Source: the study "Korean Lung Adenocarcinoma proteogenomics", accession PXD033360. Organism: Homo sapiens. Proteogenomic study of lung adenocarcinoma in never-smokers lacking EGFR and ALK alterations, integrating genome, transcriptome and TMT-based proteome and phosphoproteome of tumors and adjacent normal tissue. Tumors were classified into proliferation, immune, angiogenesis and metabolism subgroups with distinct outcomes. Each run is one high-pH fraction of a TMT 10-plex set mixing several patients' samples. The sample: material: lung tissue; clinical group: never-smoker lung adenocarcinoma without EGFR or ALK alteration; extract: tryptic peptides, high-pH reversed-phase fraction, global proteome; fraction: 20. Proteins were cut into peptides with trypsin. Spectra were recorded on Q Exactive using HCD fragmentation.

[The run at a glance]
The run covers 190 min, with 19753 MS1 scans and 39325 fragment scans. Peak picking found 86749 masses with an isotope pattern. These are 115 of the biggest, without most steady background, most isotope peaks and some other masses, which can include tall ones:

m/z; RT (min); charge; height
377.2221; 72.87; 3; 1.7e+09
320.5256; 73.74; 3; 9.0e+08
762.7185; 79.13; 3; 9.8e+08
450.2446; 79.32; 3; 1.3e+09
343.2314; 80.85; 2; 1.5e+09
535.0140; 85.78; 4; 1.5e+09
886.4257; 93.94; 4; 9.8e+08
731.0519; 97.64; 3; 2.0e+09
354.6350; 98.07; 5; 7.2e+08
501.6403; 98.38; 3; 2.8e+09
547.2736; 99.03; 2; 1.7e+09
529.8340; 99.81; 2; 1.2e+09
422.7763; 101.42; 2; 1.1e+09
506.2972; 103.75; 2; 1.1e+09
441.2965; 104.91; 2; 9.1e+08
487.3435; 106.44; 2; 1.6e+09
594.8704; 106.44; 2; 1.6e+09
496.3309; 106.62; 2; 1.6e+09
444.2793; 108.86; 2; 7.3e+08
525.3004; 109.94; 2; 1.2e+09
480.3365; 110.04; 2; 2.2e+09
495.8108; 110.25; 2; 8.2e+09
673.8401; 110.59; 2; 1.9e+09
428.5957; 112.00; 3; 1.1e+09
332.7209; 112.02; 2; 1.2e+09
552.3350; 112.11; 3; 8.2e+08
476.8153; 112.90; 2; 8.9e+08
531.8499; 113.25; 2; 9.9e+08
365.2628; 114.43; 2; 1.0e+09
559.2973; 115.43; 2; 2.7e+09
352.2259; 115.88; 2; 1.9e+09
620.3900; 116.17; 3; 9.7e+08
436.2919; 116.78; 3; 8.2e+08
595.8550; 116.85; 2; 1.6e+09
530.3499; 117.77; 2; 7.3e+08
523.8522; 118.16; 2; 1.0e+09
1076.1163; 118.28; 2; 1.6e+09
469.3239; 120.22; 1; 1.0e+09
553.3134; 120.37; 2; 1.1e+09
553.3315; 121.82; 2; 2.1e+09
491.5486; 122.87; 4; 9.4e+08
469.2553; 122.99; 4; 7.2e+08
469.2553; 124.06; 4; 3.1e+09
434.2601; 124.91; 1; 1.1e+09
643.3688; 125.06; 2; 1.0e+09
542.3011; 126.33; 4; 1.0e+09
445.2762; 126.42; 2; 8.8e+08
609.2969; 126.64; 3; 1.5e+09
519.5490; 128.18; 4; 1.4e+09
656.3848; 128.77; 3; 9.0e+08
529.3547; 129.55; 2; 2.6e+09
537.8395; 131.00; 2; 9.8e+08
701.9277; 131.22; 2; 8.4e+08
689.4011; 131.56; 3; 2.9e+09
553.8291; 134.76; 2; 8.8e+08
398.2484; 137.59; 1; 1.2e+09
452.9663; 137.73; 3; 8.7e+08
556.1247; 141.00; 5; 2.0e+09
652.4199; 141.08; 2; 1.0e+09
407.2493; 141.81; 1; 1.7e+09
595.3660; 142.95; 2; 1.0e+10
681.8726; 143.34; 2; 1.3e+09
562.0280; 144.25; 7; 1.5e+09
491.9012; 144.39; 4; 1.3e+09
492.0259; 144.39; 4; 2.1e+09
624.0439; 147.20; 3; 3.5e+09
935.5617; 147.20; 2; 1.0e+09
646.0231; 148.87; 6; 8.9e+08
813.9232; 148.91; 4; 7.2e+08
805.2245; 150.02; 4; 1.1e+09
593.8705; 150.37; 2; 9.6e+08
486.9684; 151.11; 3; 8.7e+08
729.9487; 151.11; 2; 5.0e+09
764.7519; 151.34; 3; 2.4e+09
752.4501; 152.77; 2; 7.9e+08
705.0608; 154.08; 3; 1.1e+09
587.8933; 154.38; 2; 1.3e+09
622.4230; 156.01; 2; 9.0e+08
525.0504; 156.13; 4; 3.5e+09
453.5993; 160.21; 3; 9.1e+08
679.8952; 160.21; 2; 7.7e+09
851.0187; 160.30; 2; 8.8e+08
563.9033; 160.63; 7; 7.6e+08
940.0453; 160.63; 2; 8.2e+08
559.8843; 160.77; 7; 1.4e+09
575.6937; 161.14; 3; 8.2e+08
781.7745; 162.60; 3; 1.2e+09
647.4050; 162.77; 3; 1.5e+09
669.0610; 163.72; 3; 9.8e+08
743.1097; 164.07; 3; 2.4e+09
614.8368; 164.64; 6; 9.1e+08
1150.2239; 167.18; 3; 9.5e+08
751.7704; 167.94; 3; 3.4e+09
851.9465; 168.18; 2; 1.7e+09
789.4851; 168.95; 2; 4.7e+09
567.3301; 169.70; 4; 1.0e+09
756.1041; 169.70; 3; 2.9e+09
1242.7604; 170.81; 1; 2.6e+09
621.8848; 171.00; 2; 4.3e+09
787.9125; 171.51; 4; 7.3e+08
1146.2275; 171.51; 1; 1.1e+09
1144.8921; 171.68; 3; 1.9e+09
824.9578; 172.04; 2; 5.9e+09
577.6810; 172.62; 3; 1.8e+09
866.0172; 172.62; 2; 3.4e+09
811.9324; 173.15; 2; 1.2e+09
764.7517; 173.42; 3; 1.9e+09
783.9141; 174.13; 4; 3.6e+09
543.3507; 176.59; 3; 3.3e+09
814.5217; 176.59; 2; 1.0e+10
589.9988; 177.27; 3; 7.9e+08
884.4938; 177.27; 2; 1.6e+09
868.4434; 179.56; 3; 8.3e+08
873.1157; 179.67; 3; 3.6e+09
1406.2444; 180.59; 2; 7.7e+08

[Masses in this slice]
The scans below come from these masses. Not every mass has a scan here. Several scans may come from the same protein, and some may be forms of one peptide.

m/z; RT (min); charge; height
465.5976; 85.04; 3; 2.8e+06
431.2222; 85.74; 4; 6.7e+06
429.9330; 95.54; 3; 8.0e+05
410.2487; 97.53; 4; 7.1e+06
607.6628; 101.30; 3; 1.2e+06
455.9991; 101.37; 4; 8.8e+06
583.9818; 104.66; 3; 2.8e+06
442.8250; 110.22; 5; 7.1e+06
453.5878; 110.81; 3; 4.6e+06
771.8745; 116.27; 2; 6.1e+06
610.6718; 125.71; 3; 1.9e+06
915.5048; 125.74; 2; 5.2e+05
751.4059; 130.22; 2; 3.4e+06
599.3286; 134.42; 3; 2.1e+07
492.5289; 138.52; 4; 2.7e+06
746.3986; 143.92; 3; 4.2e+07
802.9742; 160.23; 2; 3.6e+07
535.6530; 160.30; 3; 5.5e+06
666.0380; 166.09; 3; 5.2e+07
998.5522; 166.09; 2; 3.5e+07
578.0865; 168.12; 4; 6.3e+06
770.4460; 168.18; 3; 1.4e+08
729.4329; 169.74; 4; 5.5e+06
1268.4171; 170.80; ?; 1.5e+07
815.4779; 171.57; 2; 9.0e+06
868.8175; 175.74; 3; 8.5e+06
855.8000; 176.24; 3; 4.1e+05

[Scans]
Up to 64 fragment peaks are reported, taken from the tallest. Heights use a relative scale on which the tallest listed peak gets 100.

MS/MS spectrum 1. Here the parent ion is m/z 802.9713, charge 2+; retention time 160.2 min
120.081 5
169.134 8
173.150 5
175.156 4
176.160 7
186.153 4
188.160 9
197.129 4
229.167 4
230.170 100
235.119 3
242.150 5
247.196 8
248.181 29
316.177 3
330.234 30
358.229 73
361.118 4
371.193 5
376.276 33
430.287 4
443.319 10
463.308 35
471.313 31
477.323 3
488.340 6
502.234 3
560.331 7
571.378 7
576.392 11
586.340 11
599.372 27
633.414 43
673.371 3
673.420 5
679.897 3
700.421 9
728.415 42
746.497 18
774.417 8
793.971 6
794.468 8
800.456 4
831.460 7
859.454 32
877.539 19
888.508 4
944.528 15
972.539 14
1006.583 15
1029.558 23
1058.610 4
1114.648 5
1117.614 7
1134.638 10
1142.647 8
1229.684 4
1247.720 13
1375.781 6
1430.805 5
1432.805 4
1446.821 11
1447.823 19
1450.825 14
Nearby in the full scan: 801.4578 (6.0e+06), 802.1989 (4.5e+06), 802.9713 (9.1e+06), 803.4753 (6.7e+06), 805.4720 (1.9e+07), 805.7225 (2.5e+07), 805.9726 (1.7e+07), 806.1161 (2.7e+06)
Annotated peaks: y1 = 376.276, y2 = 463.308, y3 = 576.392, y4 = 633.414, y5 = 746.497, y6 = 877.539, y7 = 1006.583, y8 = 1134.638, y9 = 1247.720, b1 = 358.229, b2 = 471.313, b3 = 599.372, b4 = 728.415, b5 = 859.454, b6 = 972.539, b7 = 1029.558, b8 = 1142.647, b9 = 1229.684, y8-NH3 = 1117.614, a1 = 330.234, a2 = 443.319, a3 = 571.378, a4 = 700.421, a5 = 831.460, a8 = 1114.648, precursor-H2O^2 = 793.971, precursor-NH3^2 = 794.468, internal LQ = 242.150, internal LQE = 371.193, internal LQEM = 502.234, tag ion = 230.170
Putative peptide: [TMT6plex]-QLQEMLGLSK[TMT6plex]
Posterior probability: 90%

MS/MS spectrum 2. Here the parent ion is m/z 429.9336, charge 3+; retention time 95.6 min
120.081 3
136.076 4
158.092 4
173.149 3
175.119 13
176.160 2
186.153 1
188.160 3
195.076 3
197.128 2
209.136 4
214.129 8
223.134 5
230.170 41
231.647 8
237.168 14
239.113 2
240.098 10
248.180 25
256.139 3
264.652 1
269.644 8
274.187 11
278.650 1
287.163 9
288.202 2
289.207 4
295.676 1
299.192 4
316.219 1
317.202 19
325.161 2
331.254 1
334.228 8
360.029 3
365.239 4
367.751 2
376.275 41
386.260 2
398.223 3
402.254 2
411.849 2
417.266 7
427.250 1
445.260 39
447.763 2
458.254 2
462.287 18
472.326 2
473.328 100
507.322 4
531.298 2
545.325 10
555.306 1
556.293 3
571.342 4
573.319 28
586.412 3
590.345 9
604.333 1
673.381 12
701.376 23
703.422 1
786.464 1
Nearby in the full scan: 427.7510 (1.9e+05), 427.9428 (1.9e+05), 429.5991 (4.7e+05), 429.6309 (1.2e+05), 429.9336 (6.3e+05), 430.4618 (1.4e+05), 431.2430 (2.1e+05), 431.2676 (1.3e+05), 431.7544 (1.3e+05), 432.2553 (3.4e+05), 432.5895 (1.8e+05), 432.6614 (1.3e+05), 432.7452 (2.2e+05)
Annotated peaks: y1 = 376.275, y2 = 473.328, y2^2 = 237.168, y3 = 586.412, b1 = 317.202, b2 = 445.260, b3 = 573.319, b4 = 701.376, b2-H2O = 427.250, b3-H2O = 555.306, b3-NH3 = 556.293, a1 = 289.207, a2 = 417.266, a3 = 545.325, a4 = 673.381, tag ion = 230.170
Putative peptide: [TMT6plex]-SQQQLPK[TMT6plex] selected as M+1
Posterior probability: 99%

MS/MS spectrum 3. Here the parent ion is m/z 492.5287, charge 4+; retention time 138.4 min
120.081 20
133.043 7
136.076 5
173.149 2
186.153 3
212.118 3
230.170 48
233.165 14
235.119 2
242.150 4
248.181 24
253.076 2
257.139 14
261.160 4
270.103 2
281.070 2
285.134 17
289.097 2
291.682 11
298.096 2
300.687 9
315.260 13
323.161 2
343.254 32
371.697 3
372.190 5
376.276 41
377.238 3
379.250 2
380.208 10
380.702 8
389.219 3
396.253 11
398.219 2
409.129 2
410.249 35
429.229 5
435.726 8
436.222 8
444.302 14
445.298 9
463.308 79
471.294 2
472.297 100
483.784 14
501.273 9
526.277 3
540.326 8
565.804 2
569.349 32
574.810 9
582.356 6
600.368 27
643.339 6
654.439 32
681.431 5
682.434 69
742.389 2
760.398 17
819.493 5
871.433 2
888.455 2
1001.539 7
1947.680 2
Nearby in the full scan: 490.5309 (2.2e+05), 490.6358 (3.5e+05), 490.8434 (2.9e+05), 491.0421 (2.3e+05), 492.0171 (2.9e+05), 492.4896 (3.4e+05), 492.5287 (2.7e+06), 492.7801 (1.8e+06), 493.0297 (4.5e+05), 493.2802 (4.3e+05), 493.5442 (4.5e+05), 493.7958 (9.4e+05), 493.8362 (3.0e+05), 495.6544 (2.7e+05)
Annotated peaks: y1 = 376.276, y2 = 463.308, y3 = 600.368, y3^2 = 300.687, y4 = 760.398, y4^2 = 380.702, y5 = 888.455, y6 = 1001.539, y6^2 = 501.273, y7^2 = 574.810, y8^2 = 643.339, y8^3 = 429.229, b1 = 343.254, b2 = 472.297, b3 = 569.349, b4 = 682.434, b5 = 819.493, b5^2 = 410.249, b6^2 = 483.784, b7^2 = 540.326, y2-H2O = 445.298, y3-H2O = 582.356, y3-H2O^2 = 291.682, y4-H2O = 742.389, y4-H2O^2 = 371.697, y4-NH3^2 = 372.190, y5-NH3 = 871.433, y5-H2O^2 = 435.726, y5-NH3^2 = 436.222, y7-H2O^2 = 565.804, a1 = 315.260, a2 = 444.302, a4 = 654.439, internal FL-CO = 233.165, internal LQ = 242.150, internal HF-CO = 257.139, internal FL = 261.160, internal C[Carbamidomethyl]H-CO = 270.103, internal HF = 285.134, internal QC[Carbamidomethyl] = 289.097, internal C[Carbamidomethyl]H = 298.096, internal FLQ = 389.219, internal LHF = 398.219, internal HFLQ = 526.277, F immonium = 120.081, C(cam) immonium = 133.043, tag ion = 230.170
Putative peptide: [TMT6plex]-LEPLHFLQC[Carbamidomethyl]HSK[TMT6plex]
Posterior probability: 99%

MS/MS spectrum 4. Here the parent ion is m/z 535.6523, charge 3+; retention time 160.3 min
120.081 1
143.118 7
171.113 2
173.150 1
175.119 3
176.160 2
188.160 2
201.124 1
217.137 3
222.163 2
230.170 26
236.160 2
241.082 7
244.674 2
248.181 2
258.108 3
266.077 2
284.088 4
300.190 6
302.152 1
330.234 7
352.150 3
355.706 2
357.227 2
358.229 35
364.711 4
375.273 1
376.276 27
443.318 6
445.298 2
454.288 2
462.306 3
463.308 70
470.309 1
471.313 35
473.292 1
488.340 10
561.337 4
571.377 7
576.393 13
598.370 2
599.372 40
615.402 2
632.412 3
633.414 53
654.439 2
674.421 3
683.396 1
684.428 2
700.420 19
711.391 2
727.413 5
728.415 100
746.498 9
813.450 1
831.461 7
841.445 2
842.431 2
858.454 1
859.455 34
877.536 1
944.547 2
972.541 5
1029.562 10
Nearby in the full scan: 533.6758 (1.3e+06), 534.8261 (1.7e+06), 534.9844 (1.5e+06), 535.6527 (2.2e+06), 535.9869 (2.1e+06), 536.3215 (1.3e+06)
The same neutral mass as scan 1, at another charge and at about the same time. Recurring here: that scan's b6, b7, y1, y2, y3, y4, y5 and y6.
Annotated peaks: y1 = 376.276, y2 = 463.308, y3 = 576.393, y4 = 633.414, y5 = 746.498, y6 = 877.536, b1 = 358.229, b2 = 471.313, b3 = 599.372, b4 = 728.415, b5 = 859.455, b6 = 972.541, b7 = 1029.562, y2-H2O = 445.298, y4-H2O = 615.402, b2-NH3 = 454.288, b4-NH3 = 711.391, b5-H2O = 841.445, b5-NH3 = 842.431, a1 = 330.234, a2 = 443.318, a3 = 571.377, a4 = 700.420, a5 = 831.461, a6 = 944.547, internal LG-CO = 143.118, internal LG = 171.113, internal LS = 201.124, internal QE = 258.108, internal MLG = 302.152, tag ion = 230.170
Putative peptide: [TMT6plex]-QLQEMLGLSK[TMT6plex]
Posterior probability: 99%

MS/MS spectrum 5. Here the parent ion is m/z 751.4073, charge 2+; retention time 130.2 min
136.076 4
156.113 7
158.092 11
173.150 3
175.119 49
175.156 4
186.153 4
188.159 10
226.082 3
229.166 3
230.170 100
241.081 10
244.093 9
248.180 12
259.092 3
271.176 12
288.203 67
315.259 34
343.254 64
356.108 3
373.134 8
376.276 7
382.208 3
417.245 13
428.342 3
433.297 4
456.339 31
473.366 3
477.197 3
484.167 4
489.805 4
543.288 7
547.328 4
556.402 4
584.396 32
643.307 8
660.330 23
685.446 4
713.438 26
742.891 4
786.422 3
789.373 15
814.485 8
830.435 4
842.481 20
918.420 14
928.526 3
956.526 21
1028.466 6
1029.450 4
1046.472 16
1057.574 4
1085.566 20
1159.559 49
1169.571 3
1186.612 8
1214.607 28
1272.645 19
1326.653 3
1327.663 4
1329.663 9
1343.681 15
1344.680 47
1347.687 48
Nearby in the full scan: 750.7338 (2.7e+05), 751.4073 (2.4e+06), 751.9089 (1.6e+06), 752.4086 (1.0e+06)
Annotated peaks: y1 = 175.119, y2 = 288.203, y3 = 417.245, y5 = 660.330, y6 = 789.373, y7 = 918.420, y8 = 1046.472, y9 = 1159.559, b1 = 343.254, b2 = 456.339, b3 = 584.396, b4 = 713.438, b5 = 842.481, b6 = 956.526, b7 = 1085.566, b8 = 1214.607, y1-NH3 = 158.092, y2-NH3 = 271.176, y5-NH3 = 643.307, y8-H2O = 1028.466, y8-NH3 = 1029.450, a1 = 315.259, a2 = 428.342, a3 = 556.402, a4 = 685.446, a5 = 814.485, a6 = 928.526, a7 = 1057.574, a8 = 1186.612, precursor-NH3^2 = 742.891, internal EN-H2O = 226.082, internal EE-H2O = 241.081, internal EN = 244.093, internal EE = 259.092, internal EEN = 373.134, tag ion = 230.170
Putative peptide: [TMT6plex]-LLQEENEELR
Posterior probability: 99%

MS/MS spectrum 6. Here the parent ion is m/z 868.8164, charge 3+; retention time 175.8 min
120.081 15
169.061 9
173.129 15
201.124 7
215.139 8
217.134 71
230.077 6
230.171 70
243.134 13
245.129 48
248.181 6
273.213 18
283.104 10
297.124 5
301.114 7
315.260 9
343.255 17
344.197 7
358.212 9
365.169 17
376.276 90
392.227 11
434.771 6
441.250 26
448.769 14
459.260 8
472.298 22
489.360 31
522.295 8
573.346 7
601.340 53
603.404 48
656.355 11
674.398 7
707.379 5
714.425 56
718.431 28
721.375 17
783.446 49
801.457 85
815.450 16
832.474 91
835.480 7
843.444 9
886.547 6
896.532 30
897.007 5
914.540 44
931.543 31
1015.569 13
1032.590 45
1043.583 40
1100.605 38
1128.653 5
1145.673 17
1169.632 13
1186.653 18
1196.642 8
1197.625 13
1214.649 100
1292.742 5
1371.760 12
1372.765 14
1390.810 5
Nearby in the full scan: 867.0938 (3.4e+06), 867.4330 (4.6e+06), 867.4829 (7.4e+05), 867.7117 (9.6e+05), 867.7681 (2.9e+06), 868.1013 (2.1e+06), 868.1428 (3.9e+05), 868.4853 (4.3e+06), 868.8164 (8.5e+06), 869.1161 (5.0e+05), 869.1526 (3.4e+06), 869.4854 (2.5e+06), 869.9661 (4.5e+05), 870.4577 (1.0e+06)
Annotated peaks: y1 = 376.276, y2 = 489.360, y3 = 603.404, y4 = 718.431, y5 = 832.474, y6 = 931.543, y7 = 1032.590, y8 = 1145.673, y8^2 = 573.346, y9 = 1292.742, b1 = 343.255, b2 = 472.298, b3 = 601.340, b4 = 714.425, b5 = 801.457, b6 = 914.540, b7 = 1043.583, b8 = 1100.605, b9 = 1214.649, y5-NH3 = 815.450, y7-NH3 = 1015.569, y8-NH3 = 1128.653, y10-NH3 = 1372.765, b5-H2O = 783.446, b6-H2O = 896.532, b9-H2O = 1196.642, b9-NH3 = 1197.625, a1 = 315.260, a6 = 886.547, a9 = 1186.653, internal LS-CO = 173.129, internal LS = 201.124, internal LT = 215.139, internal PF-CO = 217.134, internal ND = 230.077, internal EL = 243.134, internal PF = 245.129, internal EGN-H2O = 283.104, internal EGN = 301.114, internal PFL = 358.212, internal PFLT = 459.260, F immonium = 120.081, tag ion = 230.171
Putative peptide: [TMT6plex]-LEELSLEGNPFLTVNDNLK[TMT6plex] selected as M+1
Posterior probability: 99%

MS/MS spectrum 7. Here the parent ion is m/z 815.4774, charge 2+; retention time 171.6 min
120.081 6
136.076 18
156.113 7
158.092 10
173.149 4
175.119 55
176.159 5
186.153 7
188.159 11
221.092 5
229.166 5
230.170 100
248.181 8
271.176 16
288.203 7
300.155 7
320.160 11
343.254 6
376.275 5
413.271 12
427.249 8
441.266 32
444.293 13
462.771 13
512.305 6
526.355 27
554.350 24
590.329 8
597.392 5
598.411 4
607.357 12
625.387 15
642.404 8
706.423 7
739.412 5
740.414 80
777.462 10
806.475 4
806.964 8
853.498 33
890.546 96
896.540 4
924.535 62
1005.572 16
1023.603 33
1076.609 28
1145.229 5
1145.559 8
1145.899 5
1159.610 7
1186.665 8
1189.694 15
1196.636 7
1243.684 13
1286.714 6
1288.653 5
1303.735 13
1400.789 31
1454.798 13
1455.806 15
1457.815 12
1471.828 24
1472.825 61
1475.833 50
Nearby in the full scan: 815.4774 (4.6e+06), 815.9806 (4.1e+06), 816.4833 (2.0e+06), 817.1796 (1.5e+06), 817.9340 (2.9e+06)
Annotated peaks: y1 = 175.119, y2 = 288.203, y4 = 444.293, y5 = 607.357, y6 = 706.423, y7 = 777.462, y8 = 890.546, y9 = 1005.572, y10 = 1076.609, y11 = 1189.694, y12 = 1303.735, b2 = 441.266, b3 = 554.350, b4 = 625.387, b5 = 740.414, b6 = 853.498, b7 = 924.535, b8 = 1023.603, b9 = 1186.665, b10 = 1243.684, y1-NH3 = 158.092, y2-NH3 = 271.176, y5-NH3 = 590.329, y12-NH3 = 1286.714, a2 = 413.271, a3 = 526.355, a4 = 597.392, a7 = 896.540, precursor-H2O^2 = 806.475, precursor-NH3^2 = 806.964, internal YG = 221.092, internal LAD = 300.155, internal VYG = 320.160, Y immonium = 136.076, tag ion = 230.170
Putative peptide: [TMT6plex]-PNLADLAVYGVLR
Posterior probability: 99%

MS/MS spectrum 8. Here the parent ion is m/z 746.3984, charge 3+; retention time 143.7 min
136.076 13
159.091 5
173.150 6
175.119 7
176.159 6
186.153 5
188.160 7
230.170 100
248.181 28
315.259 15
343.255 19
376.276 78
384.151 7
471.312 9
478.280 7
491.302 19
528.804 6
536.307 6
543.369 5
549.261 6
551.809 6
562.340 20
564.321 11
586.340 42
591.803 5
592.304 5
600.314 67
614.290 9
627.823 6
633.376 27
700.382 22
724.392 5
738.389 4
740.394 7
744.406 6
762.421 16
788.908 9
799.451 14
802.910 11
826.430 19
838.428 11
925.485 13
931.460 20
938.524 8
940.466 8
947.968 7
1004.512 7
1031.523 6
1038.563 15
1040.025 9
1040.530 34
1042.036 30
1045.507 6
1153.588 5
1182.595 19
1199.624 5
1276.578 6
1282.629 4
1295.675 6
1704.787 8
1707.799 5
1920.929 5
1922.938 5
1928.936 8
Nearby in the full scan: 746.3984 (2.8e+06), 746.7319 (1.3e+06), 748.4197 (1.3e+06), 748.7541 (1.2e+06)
Annotated peaks: y1 = 376.276, y2 = 491.302, y3 = 562.340, y4 = 633.376, y5 = 762.421, y6 = 925.485, y7 = 1038.563, y8 = 1153.588, y9 = 1282.629, y12^2 = 826.430, y14^2 = 947.968, b1 = 343.255, b2 = 471.312, b3 = 586.340, b4 = 700.382, b5 = 799.451, b6^2 = 478.280, b8 = 1199.624, b8^2 = 600.314, b10^2 = 738.389, b11^2 = 802.910, b12^2 = 838.428, b14^2 = 931.460, y5-H2O = 744.406, b6-NH3 = 938.524, b8-NH3 = 1182.595, b8-NH3^2 = 591.803, b9-NH3 = 1295.675, a1 = 315.259, precursor-H2O^3 = 740.394, Y immonium = 136.076, tag ion = 230.170, b8-NH3^2 13C = 592.304
Putative peptide: [TMT6plex]-LQDNVREDLYEAADK[TMT6plex]
Posterior probability: 99%

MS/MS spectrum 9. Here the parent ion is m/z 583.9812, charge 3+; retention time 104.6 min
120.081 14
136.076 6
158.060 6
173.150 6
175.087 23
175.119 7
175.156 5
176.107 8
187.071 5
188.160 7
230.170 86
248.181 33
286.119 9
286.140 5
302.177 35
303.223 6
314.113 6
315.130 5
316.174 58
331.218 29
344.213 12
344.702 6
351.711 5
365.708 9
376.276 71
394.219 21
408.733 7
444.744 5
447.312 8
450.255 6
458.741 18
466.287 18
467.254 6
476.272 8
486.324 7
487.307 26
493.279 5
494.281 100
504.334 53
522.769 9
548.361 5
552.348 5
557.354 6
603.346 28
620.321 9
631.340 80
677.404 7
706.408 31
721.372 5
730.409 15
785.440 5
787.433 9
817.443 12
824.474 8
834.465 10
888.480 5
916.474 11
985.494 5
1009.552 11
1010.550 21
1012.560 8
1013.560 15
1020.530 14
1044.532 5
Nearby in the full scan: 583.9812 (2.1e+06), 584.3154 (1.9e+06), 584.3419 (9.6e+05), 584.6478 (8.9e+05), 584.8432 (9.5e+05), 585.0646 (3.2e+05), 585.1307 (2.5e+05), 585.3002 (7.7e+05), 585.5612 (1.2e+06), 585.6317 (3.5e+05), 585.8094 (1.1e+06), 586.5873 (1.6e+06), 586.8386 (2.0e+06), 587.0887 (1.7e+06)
Annotated peaks: y1 = 376.276, b5 = 730.409, b6 = 787.433, b7 = 916.474, b8 = 1044.532, a7 = 888.480, tag ion = 230.170
Putative peptide: [TMT6plex]-GWVASGEQASGDK[TMT6plex]
Posterior probability: 90%

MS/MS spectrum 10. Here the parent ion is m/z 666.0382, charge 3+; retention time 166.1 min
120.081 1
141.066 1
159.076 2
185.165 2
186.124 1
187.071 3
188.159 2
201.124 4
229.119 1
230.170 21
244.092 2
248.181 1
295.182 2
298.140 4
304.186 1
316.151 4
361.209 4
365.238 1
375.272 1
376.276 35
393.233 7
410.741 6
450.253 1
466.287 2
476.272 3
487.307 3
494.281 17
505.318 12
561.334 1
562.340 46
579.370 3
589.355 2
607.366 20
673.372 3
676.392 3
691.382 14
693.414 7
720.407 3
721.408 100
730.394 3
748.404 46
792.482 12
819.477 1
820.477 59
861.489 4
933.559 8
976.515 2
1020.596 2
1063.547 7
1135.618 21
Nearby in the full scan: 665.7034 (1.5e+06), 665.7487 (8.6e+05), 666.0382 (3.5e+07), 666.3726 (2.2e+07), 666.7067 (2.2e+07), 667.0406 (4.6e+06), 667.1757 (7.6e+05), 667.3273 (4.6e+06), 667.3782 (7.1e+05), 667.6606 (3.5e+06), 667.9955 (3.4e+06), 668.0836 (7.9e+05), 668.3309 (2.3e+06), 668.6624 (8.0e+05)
Annotated peaks: y1 = 376.276, y2 = 505.318, y3 = 562.340, y4 = 691.382, y5 = 748.404, y6 = 861.489, y7 = 976.515, y8 = 1063.547, b1 = 393.233, b2 = 494.281, b3 = 607.366, b4 = 721.408, b5 = 820.477, b6 = 933.559, b7 = 1020.596, b8 = 1135.618, y2-H2O = 487.307, y4-H2O = 673.372, y5-H2O = 730.394, b2-H2O = 476.272, b3-H2O = 589.355, a1 = 365.238, a2 = 466.287, a3 = 579.370, a4 = 693.414, a5 = 792.482, internal GE-CO = 159.076, internal GE = 187.071, internal LS = 201.124, internal DL = 229.119, internal GEG = 244.092, internal LSD-H2O = 298.140, internal LSD = 316.151, tag ion = 230.170
Putative peptide: [TMT6plex]-YTLNVLSDLGEGEK[TMT6plex]
Posterior probability: 99%

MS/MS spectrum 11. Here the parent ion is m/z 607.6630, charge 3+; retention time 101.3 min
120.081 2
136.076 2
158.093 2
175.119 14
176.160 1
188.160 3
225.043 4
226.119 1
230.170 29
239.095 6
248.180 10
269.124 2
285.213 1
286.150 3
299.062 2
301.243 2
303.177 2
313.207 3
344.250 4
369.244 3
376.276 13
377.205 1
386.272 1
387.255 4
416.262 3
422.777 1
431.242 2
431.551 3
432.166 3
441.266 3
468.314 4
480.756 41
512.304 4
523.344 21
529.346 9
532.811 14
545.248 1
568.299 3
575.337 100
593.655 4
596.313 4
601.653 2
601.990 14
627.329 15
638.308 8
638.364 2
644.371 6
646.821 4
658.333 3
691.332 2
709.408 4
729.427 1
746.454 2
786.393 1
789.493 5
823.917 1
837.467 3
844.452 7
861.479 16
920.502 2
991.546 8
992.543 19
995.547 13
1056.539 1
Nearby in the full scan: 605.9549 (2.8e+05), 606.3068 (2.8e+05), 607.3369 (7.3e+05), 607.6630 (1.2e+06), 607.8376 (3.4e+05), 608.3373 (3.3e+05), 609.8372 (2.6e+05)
Annotated peaks: y1 = 175.119, y2 = 303.177, y3 = 416.262, y4 = 529.346, y5 = 644.371, y7^2 = 480.756, b1 = 386.272, b4 = 746.454, b5 = 861.479, b5^2 = 431.242, b8^2 = 646.821, y1-NH3 = 158.093, y2-NH3 = 286.150, b2-NH3 = 468.314, b4-NH3 = 729.427, b5-NH3 = 844.452, b8-NH3^2 = 638.308, precursor-NH3^3 = 601.990, internal DC[Carbamidomethyl]R = 432.166, internal C[Carbamidomethyl]RDI = 545.248, F immonium = 120.081, tag ion = 230.170
Putative peptide: [TMT6plex]-RVFNDC[Carbamidomethyl]RDIIQR
Posterior probability: 99%

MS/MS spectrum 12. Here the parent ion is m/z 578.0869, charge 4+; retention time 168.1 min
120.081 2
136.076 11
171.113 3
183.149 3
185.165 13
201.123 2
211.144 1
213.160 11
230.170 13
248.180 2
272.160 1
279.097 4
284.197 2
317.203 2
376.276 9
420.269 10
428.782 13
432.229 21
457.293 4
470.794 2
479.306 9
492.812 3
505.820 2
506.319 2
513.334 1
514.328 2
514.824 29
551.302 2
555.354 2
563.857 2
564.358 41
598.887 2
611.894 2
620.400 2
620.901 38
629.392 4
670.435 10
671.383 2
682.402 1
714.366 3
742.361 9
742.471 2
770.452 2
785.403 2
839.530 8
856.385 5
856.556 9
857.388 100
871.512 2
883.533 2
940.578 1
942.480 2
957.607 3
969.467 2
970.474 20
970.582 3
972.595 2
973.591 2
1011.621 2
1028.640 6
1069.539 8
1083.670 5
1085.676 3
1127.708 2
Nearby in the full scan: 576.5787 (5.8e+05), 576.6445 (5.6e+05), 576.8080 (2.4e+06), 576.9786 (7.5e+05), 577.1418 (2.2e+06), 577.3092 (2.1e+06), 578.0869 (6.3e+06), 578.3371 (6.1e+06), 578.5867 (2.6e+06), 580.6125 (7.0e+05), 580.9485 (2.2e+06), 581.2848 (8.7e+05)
Annotated peaks: y1 = 376.276, y5 = 856.556, y5^2 = 428.782, y6 = 957.607, y6^2 = 479.306, y7 = 1028.640, y7^2 = 514.824, y8 = 1127.708, y8^2 = 564.358, y9^2 = 620.901, y10^2 = 670.435, b1 = 317.203, b2 = 432.229, b4 = 742.361, b5 = 857.388, b6 = 970.474, b7 = 1069.539, y3-NH3 = 629.392, y4-NH3 = 742.471, y5-NH3 = 839.530, y5-NH3^2 = 420.269, y6-NH3 = 940.578, y6-NH3^2 = 470.794, y7-NH3 = 1011.621, y7-H2O^2 = 505.820, y8-H2O^2 = 555.354, y9-H2O^2 = 611.894, a3 = 551.302, a4 = 714.366, a6 = 942.480, precursor^3 = 770.452, internal VA = 171.113, internal PL-CO = 183.149, internal IV-CO = 185.165, internal PL = 211.144, internal IV = 213.160, internal VAT = 272.160, internal YD = 279.097, internal LVA = 284.197, F immonium = 120.081, Y immonium = 136.076, tag ion = 230.170, y7-H2O^2 13C = 506.319
Putative peptide: [TMT6plex]-SDFYDIVLVATPLNRK[TMT6plex]
Posterior probability: 99%

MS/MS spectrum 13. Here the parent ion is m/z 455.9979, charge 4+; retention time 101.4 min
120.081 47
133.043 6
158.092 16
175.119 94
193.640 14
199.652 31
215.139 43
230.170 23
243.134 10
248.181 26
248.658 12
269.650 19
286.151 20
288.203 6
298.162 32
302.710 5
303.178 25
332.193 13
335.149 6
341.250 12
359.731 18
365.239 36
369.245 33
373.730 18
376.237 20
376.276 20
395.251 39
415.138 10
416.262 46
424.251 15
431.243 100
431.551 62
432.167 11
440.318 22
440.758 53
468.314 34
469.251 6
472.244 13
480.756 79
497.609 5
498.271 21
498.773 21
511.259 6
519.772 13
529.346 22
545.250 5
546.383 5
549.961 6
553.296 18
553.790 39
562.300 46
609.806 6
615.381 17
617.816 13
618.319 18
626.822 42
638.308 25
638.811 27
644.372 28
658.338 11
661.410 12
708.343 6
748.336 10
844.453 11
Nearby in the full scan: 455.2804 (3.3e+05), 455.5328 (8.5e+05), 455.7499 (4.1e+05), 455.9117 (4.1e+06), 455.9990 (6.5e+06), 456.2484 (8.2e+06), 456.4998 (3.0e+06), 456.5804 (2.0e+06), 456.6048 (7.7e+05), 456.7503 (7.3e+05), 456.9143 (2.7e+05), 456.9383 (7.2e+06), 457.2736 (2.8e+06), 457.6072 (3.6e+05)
Same neutral mass as scan 11, at another charge and at about the same time. Recurring here: that scan's b5^2, y1, y2, y3, y4, y5 and y7^2.
Annotated peaks: y1 = 175.119, y2 = 303.178, y3 = 416.262, y4 = 529.346, y5 = 644.372, y7^2 = 480.756, b1^2 = 193.640, b4^2 = 373.730, b5^2 = 431.243, b6^2 = 511.259, b8^3 = 431.551, b9^3 = 469.251, y1-NH3 = 158.092, y2-NH3 = 286.151, y7-NH3^2 = 472.244, b2-NH3 = 468.314, b3-NH3 = 615.381, b5-NH3 = 844.453, b8-NH3^2 = 638.308, internal DC[Carbamidomethyl]R = 432.167, internal C[Carbamidomethyl]RDI = 545.250, F immonium = 120.081, C(cam) immonium = 133.043, tag ion = 230.170, b8-NH3^2 13C = 638.811
Putative peptide: [TMT6plex]-RVFNDC[Carbamidomethyl]RDIIQR
Posterior probability: 99%

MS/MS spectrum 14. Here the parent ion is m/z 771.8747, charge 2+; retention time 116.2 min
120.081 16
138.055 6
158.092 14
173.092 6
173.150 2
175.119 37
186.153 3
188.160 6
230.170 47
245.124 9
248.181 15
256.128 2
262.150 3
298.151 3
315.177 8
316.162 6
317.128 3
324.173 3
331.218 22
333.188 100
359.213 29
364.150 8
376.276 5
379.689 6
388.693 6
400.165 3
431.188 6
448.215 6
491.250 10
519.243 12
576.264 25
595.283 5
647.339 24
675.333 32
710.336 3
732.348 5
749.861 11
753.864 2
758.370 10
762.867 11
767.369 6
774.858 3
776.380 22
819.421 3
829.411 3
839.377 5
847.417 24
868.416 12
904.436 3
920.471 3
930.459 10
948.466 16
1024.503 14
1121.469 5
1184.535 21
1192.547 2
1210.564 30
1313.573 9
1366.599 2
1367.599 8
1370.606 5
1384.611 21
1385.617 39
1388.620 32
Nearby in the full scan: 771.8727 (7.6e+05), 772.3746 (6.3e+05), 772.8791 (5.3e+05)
Annotated peaks: y1 = 175.119, y2 = 262.150, y3 = 333.188, y4 = 448.215, y5 = 595.283, y7 = 767.369, y8 = 868.416, y10 = 1024.503, y11 = 1184.535, b1 = 359.213, b2 = 519.243, b3 = 576.264, b4 = 675.333, b5 = 776.380, b6 = 847.417, b7 = 948.466, b9 = 1210.564, y1-NH3 = 158.092, y2-NH3 = 245.124, y3-H2O = 315.177, y3-NH3 = 316.162, y4-NH3 = 431.188, b5-H2O = 758.370, b6-H2O = 829.411, b7-H2O = 930.459, b9-H2O = 1192.547, a1 = 331.218, a2 = 491.250, a4 = 647.339, a6 = 819.421, a7 = 920.471, precursor-H2O^2 = 762.867, internal TA = 173.092, internal C[Carbamidomethyl]GV = 317.128, internal TFD = 364.150, F immonium = 120.081, tag ion = 230.170
Putative peptide: [TMT6plex]-EC[Carbamidomethyl]GVTATFDASR
Posterior probability: 99%

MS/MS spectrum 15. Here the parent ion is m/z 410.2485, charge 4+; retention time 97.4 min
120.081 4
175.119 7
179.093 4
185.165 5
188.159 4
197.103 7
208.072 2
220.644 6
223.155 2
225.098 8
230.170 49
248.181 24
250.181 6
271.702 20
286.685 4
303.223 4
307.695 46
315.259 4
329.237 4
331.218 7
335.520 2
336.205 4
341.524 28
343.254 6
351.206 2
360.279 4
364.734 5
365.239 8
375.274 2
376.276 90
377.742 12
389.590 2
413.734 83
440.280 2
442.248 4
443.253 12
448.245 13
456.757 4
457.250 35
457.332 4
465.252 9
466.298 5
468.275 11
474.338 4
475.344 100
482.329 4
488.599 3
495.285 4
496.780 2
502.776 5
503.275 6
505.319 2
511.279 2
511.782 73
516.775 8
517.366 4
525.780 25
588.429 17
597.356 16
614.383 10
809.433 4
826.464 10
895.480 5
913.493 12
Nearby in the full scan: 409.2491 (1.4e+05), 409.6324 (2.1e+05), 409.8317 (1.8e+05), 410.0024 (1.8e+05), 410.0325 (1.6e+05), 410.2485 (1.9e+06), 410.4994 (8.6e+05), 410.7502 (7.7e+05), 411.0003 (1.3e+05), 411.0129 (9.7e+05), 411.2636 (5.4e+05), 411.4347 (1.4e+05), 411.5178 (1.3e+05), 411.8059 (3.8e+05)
Annotated peaks: y1 = 376.276, y2 = 475.344, y3 = 588.429, b1 = 343.254, b2^2 = 250.181, b3 = 614.383, b3^2 = 307.695, b5 = 826.464, b5^2 = 413.734, b6 = 913.493, b6^2 = 457.250, b7^2 = 525.780, y2-H2O = 457.332, b2-NH3 = 482.329, b3-NH3 = 597.356, b5-NH3 = 809.433, b6-H2O = 895.480, b6-H2O^2 = 448.245, b7-H2O^2 = 516.775, a1 = 315.259, internal SH-CO = 197.103, internal SH = 225.098, tag ion = 230.170
Putative peptide: [TMT6plex]-LRDPDSHIVK[TMT6plex]
Posterior probability: 99%

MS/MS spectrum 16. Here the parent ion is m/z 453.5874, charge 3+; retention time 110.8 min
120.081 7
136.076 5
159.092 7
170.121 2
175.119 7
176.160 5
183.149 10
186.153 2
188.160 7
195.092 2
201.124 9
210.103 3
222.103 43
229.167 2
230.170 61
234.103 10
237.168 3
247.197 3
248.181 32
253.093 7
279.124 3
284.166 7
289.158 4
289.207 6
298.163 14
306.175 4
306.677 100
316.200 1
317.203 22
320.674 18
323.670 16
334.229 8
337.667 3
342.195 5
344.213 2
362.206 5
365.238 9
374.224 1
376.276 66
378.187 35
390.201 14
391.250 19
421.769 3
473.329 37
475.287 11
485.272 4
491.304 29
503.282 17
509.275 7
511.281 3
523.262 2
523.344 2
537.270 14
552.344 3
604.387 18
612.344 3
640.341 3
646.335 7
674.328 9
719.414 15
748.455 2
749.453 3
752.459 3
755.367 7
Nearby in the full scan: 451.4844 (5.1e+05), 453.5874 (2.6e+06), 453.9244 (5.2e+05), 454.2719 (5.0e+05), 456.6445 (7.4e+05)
Annotated peaks: y1 = 376.276, y2 = 491.304, y3 = 604.387, y4 = 719.414, b1 = 317.203, b2 = 503.282, b3 = 640.341, b3^2 = 320.674, b4 = 755.367, b4^2 = 378.187, b2-H2O = 485.272, a1 = 289.207, a2 = 475.287, a3 = 612.344, W immonium = 159.092, tag ion = 230.170
Putative peptide: [TMT6plex]-SWHDIDK[TMT6plex]
Posterior probability: 99%

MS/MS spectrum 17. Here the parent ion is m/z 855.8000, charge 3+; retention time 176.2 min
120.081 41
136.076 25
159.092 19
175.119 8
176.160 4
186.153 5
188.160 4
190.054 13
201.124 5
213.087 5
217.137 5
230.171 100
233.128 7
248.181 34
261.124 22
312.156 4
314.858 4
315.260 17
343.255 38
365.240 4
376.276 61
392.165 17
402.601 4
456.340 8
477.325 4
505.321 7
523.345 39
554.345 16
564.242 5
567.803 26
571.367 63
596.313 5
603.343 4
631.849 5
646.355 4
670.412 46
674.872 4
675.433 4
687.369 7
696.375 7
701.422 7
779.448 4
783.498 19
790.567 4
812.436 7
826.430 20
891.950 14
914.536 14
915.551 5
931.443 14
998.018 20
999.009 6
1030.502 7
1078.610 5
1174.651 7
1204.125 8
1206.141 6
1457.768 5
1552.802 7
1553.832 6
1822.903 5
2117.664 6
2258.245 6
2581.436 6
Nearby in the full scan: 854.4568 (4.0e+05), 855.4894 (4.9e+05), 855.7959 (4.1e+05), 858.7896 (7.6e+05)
Annotated peaks: y1 = 376.276, y2 = 523.345, y3 = 670.412, y4 = 783.498, y5 = 914.536, y7 = 1174.651, y14^2 = 998.018, b1 = 343.255, b2 = 456.340, b3 = 571.367, b7^2 = 567.803, b8^2 = 596.313, b10^2 = 696.375, b12^2 = 826.430, b13^2 = 891.950, b10-H2O^2 = 687.369, a1 = 315.260, internal VT = 201.124, internal PY-CO = 233.128, internal PY = 261.124, internal PYM = 392.165, internal DYRE = 564.242, F immonium = 120.081, Y immonium = 136.076, tag ion = 230.171
Putative peptide: [TMT6plex]-LLDYREDGVTPYMIFFK[TMT6plex]
Posterior probability: 99%

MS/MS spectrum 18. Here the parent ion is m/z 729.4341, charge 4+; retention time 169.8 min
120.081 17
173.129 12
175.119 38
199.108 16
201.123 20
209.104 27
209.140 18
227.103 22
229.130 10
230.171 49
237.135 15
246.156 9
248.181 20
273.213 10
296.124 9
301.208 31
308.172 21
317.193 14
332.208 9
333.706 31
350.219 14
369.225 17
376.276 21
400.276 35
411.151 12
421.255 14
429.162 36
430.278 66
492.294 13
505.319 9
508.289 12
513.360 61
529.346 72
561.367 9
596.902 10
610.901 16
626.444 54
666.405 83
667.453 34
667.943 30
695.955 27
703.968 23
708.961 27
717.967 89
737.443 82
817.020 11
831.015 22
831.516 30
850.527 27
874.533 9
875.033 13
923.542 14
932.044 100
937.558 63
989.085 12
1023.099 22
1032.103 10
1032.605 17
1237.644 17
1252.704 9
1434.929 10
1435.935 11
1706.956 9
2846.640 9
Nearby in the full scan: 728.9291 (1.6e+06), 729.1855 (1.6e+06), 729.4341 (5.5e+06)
Annotated peaks: y1 = 175.119, y2 = 246.156, y3 = 317.193, y4 = 430.278, y5 = 529.346, y6 = 666.405, y6^2 = 333.706, y7 = 737.443, y7^2 = 369.225, y8 = 850.527, y9 = 937.558, y12 = 1252.704, b1 = 301.208, b2 = 400.276, b3 = 513.360, b4 = 626.444, b8^2 = 561.367, b9^2 = 610.901, b11 = 1434.929, b11^2 = 717.967, b13^2 = 831.015, b14^2 = 874.533, b15^2 = 932.044, b17^2 = 1032.103, y2-NH3 = 229.130, b11-H2O^2 = 708.961, b17-H2O^2 = 1023.099, a1 = 273.213, internal IS-CO = 173.129, internal TP = 199.108, internal IS = 201.123, internal AH = 209.104, internal HV-CO = 209.140, internal PE = 227.103, internal HV = 237.135, internal AHV = 308.172, internal HVL = 350.219, internal IAHV = 421.255, internal PESD = 429.162, tag ion = 230.171, b13^2 13C = 831.516, b14^2 13C = 875.033, b17^2 13C = 1032.605, b11 13C = 1435.935
Putative peptide: [TMT6plex]-AVLIPIREVLTPESDISIAHVLAAR selected as M+2
Posterior probability: 99%

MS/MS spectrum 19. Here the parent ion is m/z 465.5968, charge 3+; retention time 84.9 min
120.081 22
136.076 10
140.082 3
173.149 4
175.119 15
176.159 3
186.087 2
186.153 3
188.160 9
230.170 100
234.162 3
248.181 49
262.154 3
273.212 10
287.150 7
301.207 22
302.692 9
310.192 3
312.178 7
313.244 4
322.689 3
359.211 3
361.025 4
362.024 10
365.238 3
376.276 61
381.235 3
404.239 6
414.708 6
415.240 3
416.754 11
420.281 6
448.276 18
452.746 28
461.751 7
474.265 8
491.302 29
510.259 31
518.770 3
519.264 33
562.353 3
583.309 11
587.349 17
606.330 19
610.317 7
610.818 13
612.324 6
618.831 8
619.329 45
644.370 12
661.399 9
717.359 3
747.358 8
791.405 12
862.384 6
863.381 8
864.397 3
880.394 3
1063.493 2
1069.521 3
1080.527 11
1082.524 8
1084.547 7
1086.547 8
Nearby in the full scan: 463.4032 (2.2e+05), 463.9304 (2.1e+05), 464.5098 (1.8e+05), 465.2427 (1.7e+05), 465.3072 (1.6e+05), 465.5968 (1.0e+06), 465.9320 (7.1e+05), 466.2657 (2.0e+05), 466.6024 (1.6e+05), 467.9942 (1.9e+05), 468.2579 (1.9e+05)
Annotated peaks: y1 = 376.276, y2 = 491.302, y3 = 606.330, y5 = 791.405, b1 = 301.207, b2 = 448.276, b3^2 = 302.692, b4 = 661.399, b6^2 = 452.746, b7^2 = 510.259, y4-NH3 = 717.359, b3-NH3 = 587.349, b4-NH3 = 644.370, b4-NH3^2 = 322.689, a1 = 273.212, a2 = 420.281, internal GQ = 186.087, F immonium = 120.081, tag ion = 230.170
Putative peptide: [TMT6plex]-AFRGQDDK[TMT6plex]
Posterior probability: 99%

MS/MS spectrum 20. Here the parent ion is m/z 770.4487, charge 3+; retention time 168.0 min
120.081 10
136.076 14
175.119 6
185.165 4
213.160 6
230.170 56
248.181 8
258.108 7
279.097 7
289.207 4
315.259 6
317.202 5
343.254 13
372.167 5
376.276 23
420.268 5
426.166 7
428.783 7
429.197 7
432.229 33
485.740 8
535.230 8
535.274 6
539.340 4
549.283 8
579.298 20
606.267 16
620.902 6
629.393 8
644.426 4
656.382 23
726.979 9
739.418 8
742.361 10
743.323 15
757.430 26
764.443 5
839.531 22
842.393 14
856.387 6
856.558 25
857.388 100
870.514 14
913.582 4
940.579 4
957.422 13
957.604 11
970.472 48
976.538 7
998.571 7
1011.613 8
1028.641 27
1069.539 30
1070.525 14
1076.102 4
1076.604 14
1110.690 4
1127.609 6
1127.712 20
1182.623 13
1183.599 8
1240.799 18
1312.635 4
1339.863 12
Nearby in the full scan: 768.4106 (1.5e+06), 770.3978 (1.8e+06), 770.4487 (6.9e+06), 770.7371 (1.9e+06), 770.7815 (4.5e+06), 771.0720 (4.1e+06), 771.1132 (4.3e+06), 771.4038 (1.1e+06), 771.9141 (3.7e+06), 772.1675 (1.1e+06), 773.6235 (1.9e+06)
Same neutral mass as scan 12, at another charge and at about the same time. The peaks in common include that scan's b7, y1, y5, y5^2, y6, y7, y8 and y9^2.
Annotated peaks: y1 = 376.276, y5 = 856.558, y5^2 = 428.783, y6 = 957.604, y7 = 1028.641, y8 = 1127.712, y9 = 1240.799, y9^2 = 620.902, y10 = 1339.863, y11^2 = 726.979, b1 = 317.202, b2 = 432.229, b3 = 579.298, b4 = 742.361, b5 = 857.388, b6 = 970.472, b7 = 1069.539, b8 = 1182.623, y3-NH3 = 629.393, y5-NH3 = 839.531, y5-NH3^2 = 420.268, y6-NH3 = 940.579, y7-NH3 = 1011.613, y8-NH3 = 1110.690, a1 = 289.207, precursor-H2O^3 = 764.443, internal IV-CO = 185.165, internal IV = 213.160, internal YD = 279.097, internal DFY = 426.166, F immonium = 120.081, Y immonium = 136.076, tag ion = 230.170
Putative peptide: [TMT6plex]-SDFYDIVLVATPLNRK[TMT6plex]
Posterior probability: 99%

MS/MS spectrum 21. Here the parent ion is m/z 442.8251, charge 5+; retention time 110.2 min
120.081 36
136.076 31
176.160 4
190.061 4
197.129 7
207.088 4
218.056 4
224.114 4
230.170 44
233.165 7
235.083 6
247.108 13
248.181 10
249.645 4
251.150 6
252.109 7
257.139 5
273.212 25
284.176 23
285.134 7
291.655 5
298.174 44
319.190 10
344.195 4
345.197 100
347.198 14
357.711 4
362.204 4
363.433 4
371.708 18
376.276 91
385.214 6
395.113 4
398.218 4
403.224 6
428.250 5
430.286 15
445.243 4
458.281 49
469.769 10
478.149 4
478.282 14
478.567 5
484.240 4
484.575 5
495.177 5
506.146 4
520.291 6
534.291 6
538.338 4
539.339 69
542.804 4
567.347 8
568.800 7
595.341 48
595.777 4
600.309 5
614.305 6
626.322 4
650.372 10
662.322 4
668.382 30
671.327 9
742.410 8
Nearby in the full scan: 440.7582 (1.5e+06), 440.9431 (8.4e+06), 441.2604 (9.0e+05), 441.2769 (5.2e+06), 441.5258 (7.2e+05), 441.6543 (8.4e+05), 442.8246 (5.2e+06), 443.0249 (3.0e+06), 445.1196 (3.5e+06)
Annotated peaks: y1 = 376.276, y2 = 539.339, y3 = 668.382, y4^2 = 403.224, b1 = 345.197, b2 = 458.281, b3 = 595.341, b3^2 = 298.174, b4 = 742.410, b4^2 = 371.708, b5^2 = 428.250, y3-H2O = 650.372, y7-H2O^2 = 595.777, a2 = 430.286, a3 = 567.347, internal NH-CO = 224.114, internal LH = 251.150, internal NH = 252.109, internal HF-CO = 257.139, internal HF = 285.134, internal LHF = 398.218, F immonium = 120.081, Y immonium = 136.076, tag ion = 230.170
Putative peptide: [TMT6plex]-DLHFLM[Oxidation]EC[Carbamidomethyl]NHEYK[TMT6plex]
Posterior probability: 90%

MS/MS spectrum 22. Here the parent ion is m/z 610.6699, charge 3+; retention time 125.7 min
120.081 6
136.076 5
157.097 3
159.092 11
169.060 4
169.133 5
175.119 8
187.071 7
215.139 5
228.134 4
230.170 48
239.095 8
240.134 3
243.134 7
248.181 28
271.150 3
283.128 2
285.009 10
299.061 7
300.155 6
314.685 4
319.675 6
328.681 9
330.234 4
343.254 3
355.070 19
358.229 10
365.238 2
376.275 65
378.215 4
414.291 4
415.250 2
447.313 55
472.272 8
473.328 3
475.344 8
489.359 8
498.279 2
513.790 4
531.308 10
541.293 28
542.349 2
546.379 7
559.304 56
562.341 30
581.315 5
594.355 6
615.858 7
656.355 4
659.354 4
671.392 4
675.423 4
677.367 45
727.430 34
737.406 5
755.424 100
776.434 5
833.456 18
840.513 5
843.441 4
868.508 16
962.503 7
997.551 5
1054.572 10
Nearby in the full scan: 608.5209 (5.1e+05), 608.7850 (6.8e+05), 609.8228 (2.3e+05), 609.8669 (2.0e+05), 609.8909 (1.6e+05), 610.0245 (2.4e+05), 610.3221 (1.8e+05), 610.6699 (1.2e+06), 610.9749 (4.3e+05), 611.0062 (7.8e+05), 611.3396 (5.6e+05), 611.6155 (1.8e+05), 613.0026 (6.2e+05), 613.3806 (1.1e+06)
Annotated peaks: y1 = 376.275, y2 = 447.313, y3 = 562.341, y4 = 677.367, y5 = 776.434, y6 = 833.456, y7 = 962.503, b1 = 358.229, b2 = 415.250, b3 = 472.272, b4 = 559.304, b5 = 656.355, b6 = 755.424, b7 = 868.508, b8 = 997.551, b9 = 1054.572, y4-H2O = 659.354, b4-H2O = 541.293, a1 = 330.234, a4 = 531.308, a6 = 727.430, a7 = 840.513, internal GV = 157.097, internal EG-H2O = 169.060, internal EG = 187.071, internal IE-CO = 215.139, internal IE = 243.134, internal IEG = 300.155, tag ion = 230.170
Putative peptide: [TMT6plex]-QGGSPVIEGVDDAK[TMT6plex]
Posterior probability: 99%

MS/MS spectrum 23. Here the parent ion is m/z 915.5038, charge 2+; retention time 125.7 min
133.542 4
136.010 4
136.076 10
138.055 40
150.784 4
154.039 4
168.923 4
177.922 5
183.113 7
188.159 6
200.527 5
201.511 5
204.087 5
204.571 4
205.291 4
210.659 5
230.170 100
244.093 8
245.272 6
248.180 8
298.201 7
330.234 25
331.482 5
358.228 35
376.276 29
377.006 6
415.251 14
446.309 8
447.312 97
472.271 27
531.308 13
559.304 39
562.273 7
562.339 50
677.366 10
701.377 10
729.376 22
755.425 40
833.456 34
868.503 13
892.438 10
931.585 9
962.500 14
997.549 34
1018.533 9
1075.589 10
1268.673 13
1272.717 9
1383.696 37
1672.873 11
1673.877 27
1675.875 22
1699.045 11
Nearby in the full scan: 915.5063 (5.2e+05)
The same neutral mass as scan 22, at another charge and at about the same time. Shared peaks include that scan's b7, b8, y1, y2, y3, y4, y6 and y7.
Annotated peaks: y1 = 376.276, y2 = 447.312, y3 = 562.339, y4 = 677.366, y6 = 833.456, y7 = 962.500, y8 = 1075.589, b1 = 358.228, b2 = 415.251, b3 = 472.271, b4 = 559.304, b6 = 755.425, b7 = 868.503, b8 = 997.549, b11 = 1268.673, b12 = 1383.696, a1 = 330.234, a4 = 531.308, tag ion = 230.170
Putative peptide: [TMT6plex]-QGGSPVIEGVDDAK[TMT6plex]
Posterior probability: 99%

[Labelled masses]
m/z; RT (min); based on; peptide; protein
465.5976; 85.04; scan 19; [TMT6plex]-AFRGQDDK[TMT6plex]; EHD4
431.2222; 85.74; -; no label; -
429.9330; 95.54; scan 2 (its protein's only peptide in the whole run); [TMT6plex]-SQQQLPK[TMT6plex] selected as M+1; CRTC2 (rests on one peptide)
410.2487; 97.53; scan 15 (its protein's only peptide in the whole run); [TMT6plex]-LRDPDSHIVK[TMT6plex]; KIFBP (rests on one peptide)
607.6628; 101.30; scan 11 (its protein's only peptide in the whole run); [TMT6plex]-RVFNDC[Carbamidomethyl]RDIIQR; GNAS (or a close relative) (rests on one peptide)
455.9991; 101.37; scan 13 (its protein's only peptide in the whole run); [TMT6plex]-RVFNDC[Carbamidomethyl]RDIIQR; GNAS (or a close relative) (rests on one peptide)
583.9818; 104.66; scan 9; [TMT6plex]-GWVASGEQASGDK[TMT6plex]; AKNA
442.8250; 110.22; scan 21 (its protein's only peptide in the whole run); [TMT6plex]-DLHFLM[Oxidation]EC[Carbamidomethyl]NHEYK[TMT6plex]; SNX9 (rests on one peptide)
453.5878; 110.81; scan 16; [TMT6plex]-SWHDIDK[TMT6plex]; SEC23A
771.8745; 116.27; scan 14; [TMT6plex]-EC[Carbamidomethyl]GVTATFDASR; NUMB
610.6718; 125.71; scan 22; [TMT6plex]-QGGSPVIEGVDDAK[TMT6plex]; MYO5A
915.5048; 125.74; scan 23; [TMT6plex]-QGGSPVIEGVDDAK[TMT6plex]; MYO5A
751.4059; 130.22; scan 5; [TMT6plex]-LLQEENEELR; TJAP1
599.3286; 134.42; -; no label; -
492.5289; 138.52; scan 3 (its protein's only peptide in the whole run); [TMT6plex]-LEPLHFLQC[Carbamidomethyl]HSK[TMT6plex]; LRWD1 (rests on one peptide)
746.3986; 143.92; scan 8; [TMT6plex]-LQDNVREDLYEAADK[TMT6plex]; PTGES2
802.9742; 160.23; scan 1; [TMT6plex]-QLQEMLGLSK[TMT6plex]; SEC23A
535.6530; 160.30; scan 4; [TMT6plex]-QLQEMLGLSK[TMT6plex]; SEC23A
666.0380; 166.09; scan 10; [TMT6plex]-YTLNVLSDLGEGEK[TMT6plex]; PLS1
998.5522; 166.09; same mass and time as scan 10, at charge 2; [TMT6plex]-YTLNVLSDLGEGEK[TMT6plex]; PLS1
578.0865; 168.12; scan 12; [TMT6plex]-SDFYDIVLVATPLNRK[TMT6plex]; PCYOX1
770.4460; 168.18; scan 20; [TMT6plex]-SDFYDIVLVATPLNRK[TMT6plex]; PCYOX1
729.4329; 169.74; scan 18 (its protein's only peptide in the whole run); [TMT6plex]-AVLIPIREVLTPESDISIAHVLAAR selected as M+2; FAM98C (rests on one peptide)
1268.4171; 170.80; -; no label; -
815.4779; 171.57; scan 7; [TMT6plex]-PNLADLAVYGVLR; PTGES2
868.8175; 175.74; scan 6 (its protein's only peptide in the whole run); [TMT6plex]-LEELSLEGNPFLTVNDNLK[TMT6plex] selected as M+1; LRWD1 (rests on one peptide)
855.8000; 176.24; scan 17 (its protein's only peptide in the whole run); [TMT6plex]-LLDYREDGVTPYMIFFK[TMT6plex]; TPT1 (rests on one peptide)

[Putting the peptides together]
- Scans 1, 4 and 16: 2 peptides of Protein transport protein Sec23A (SEC23A, Q15436). These scans cover residues 199-208 and 312-318 of its 765 residues.
- Scans 3 and 6: 2 peptides of Leucine-rich repeat and WD repeat-containing protein 1 (LRWD1, Q9UFC0). These scans cover residues 93-111 and 273-284 of its 647 residues.
- Scans 7 and 8: 2 peptides of Prostaglandin E synthase 2 (PTGES2, Q9H7Z7). These scans cover residues 299-313 and 330-342 of its 377 residues.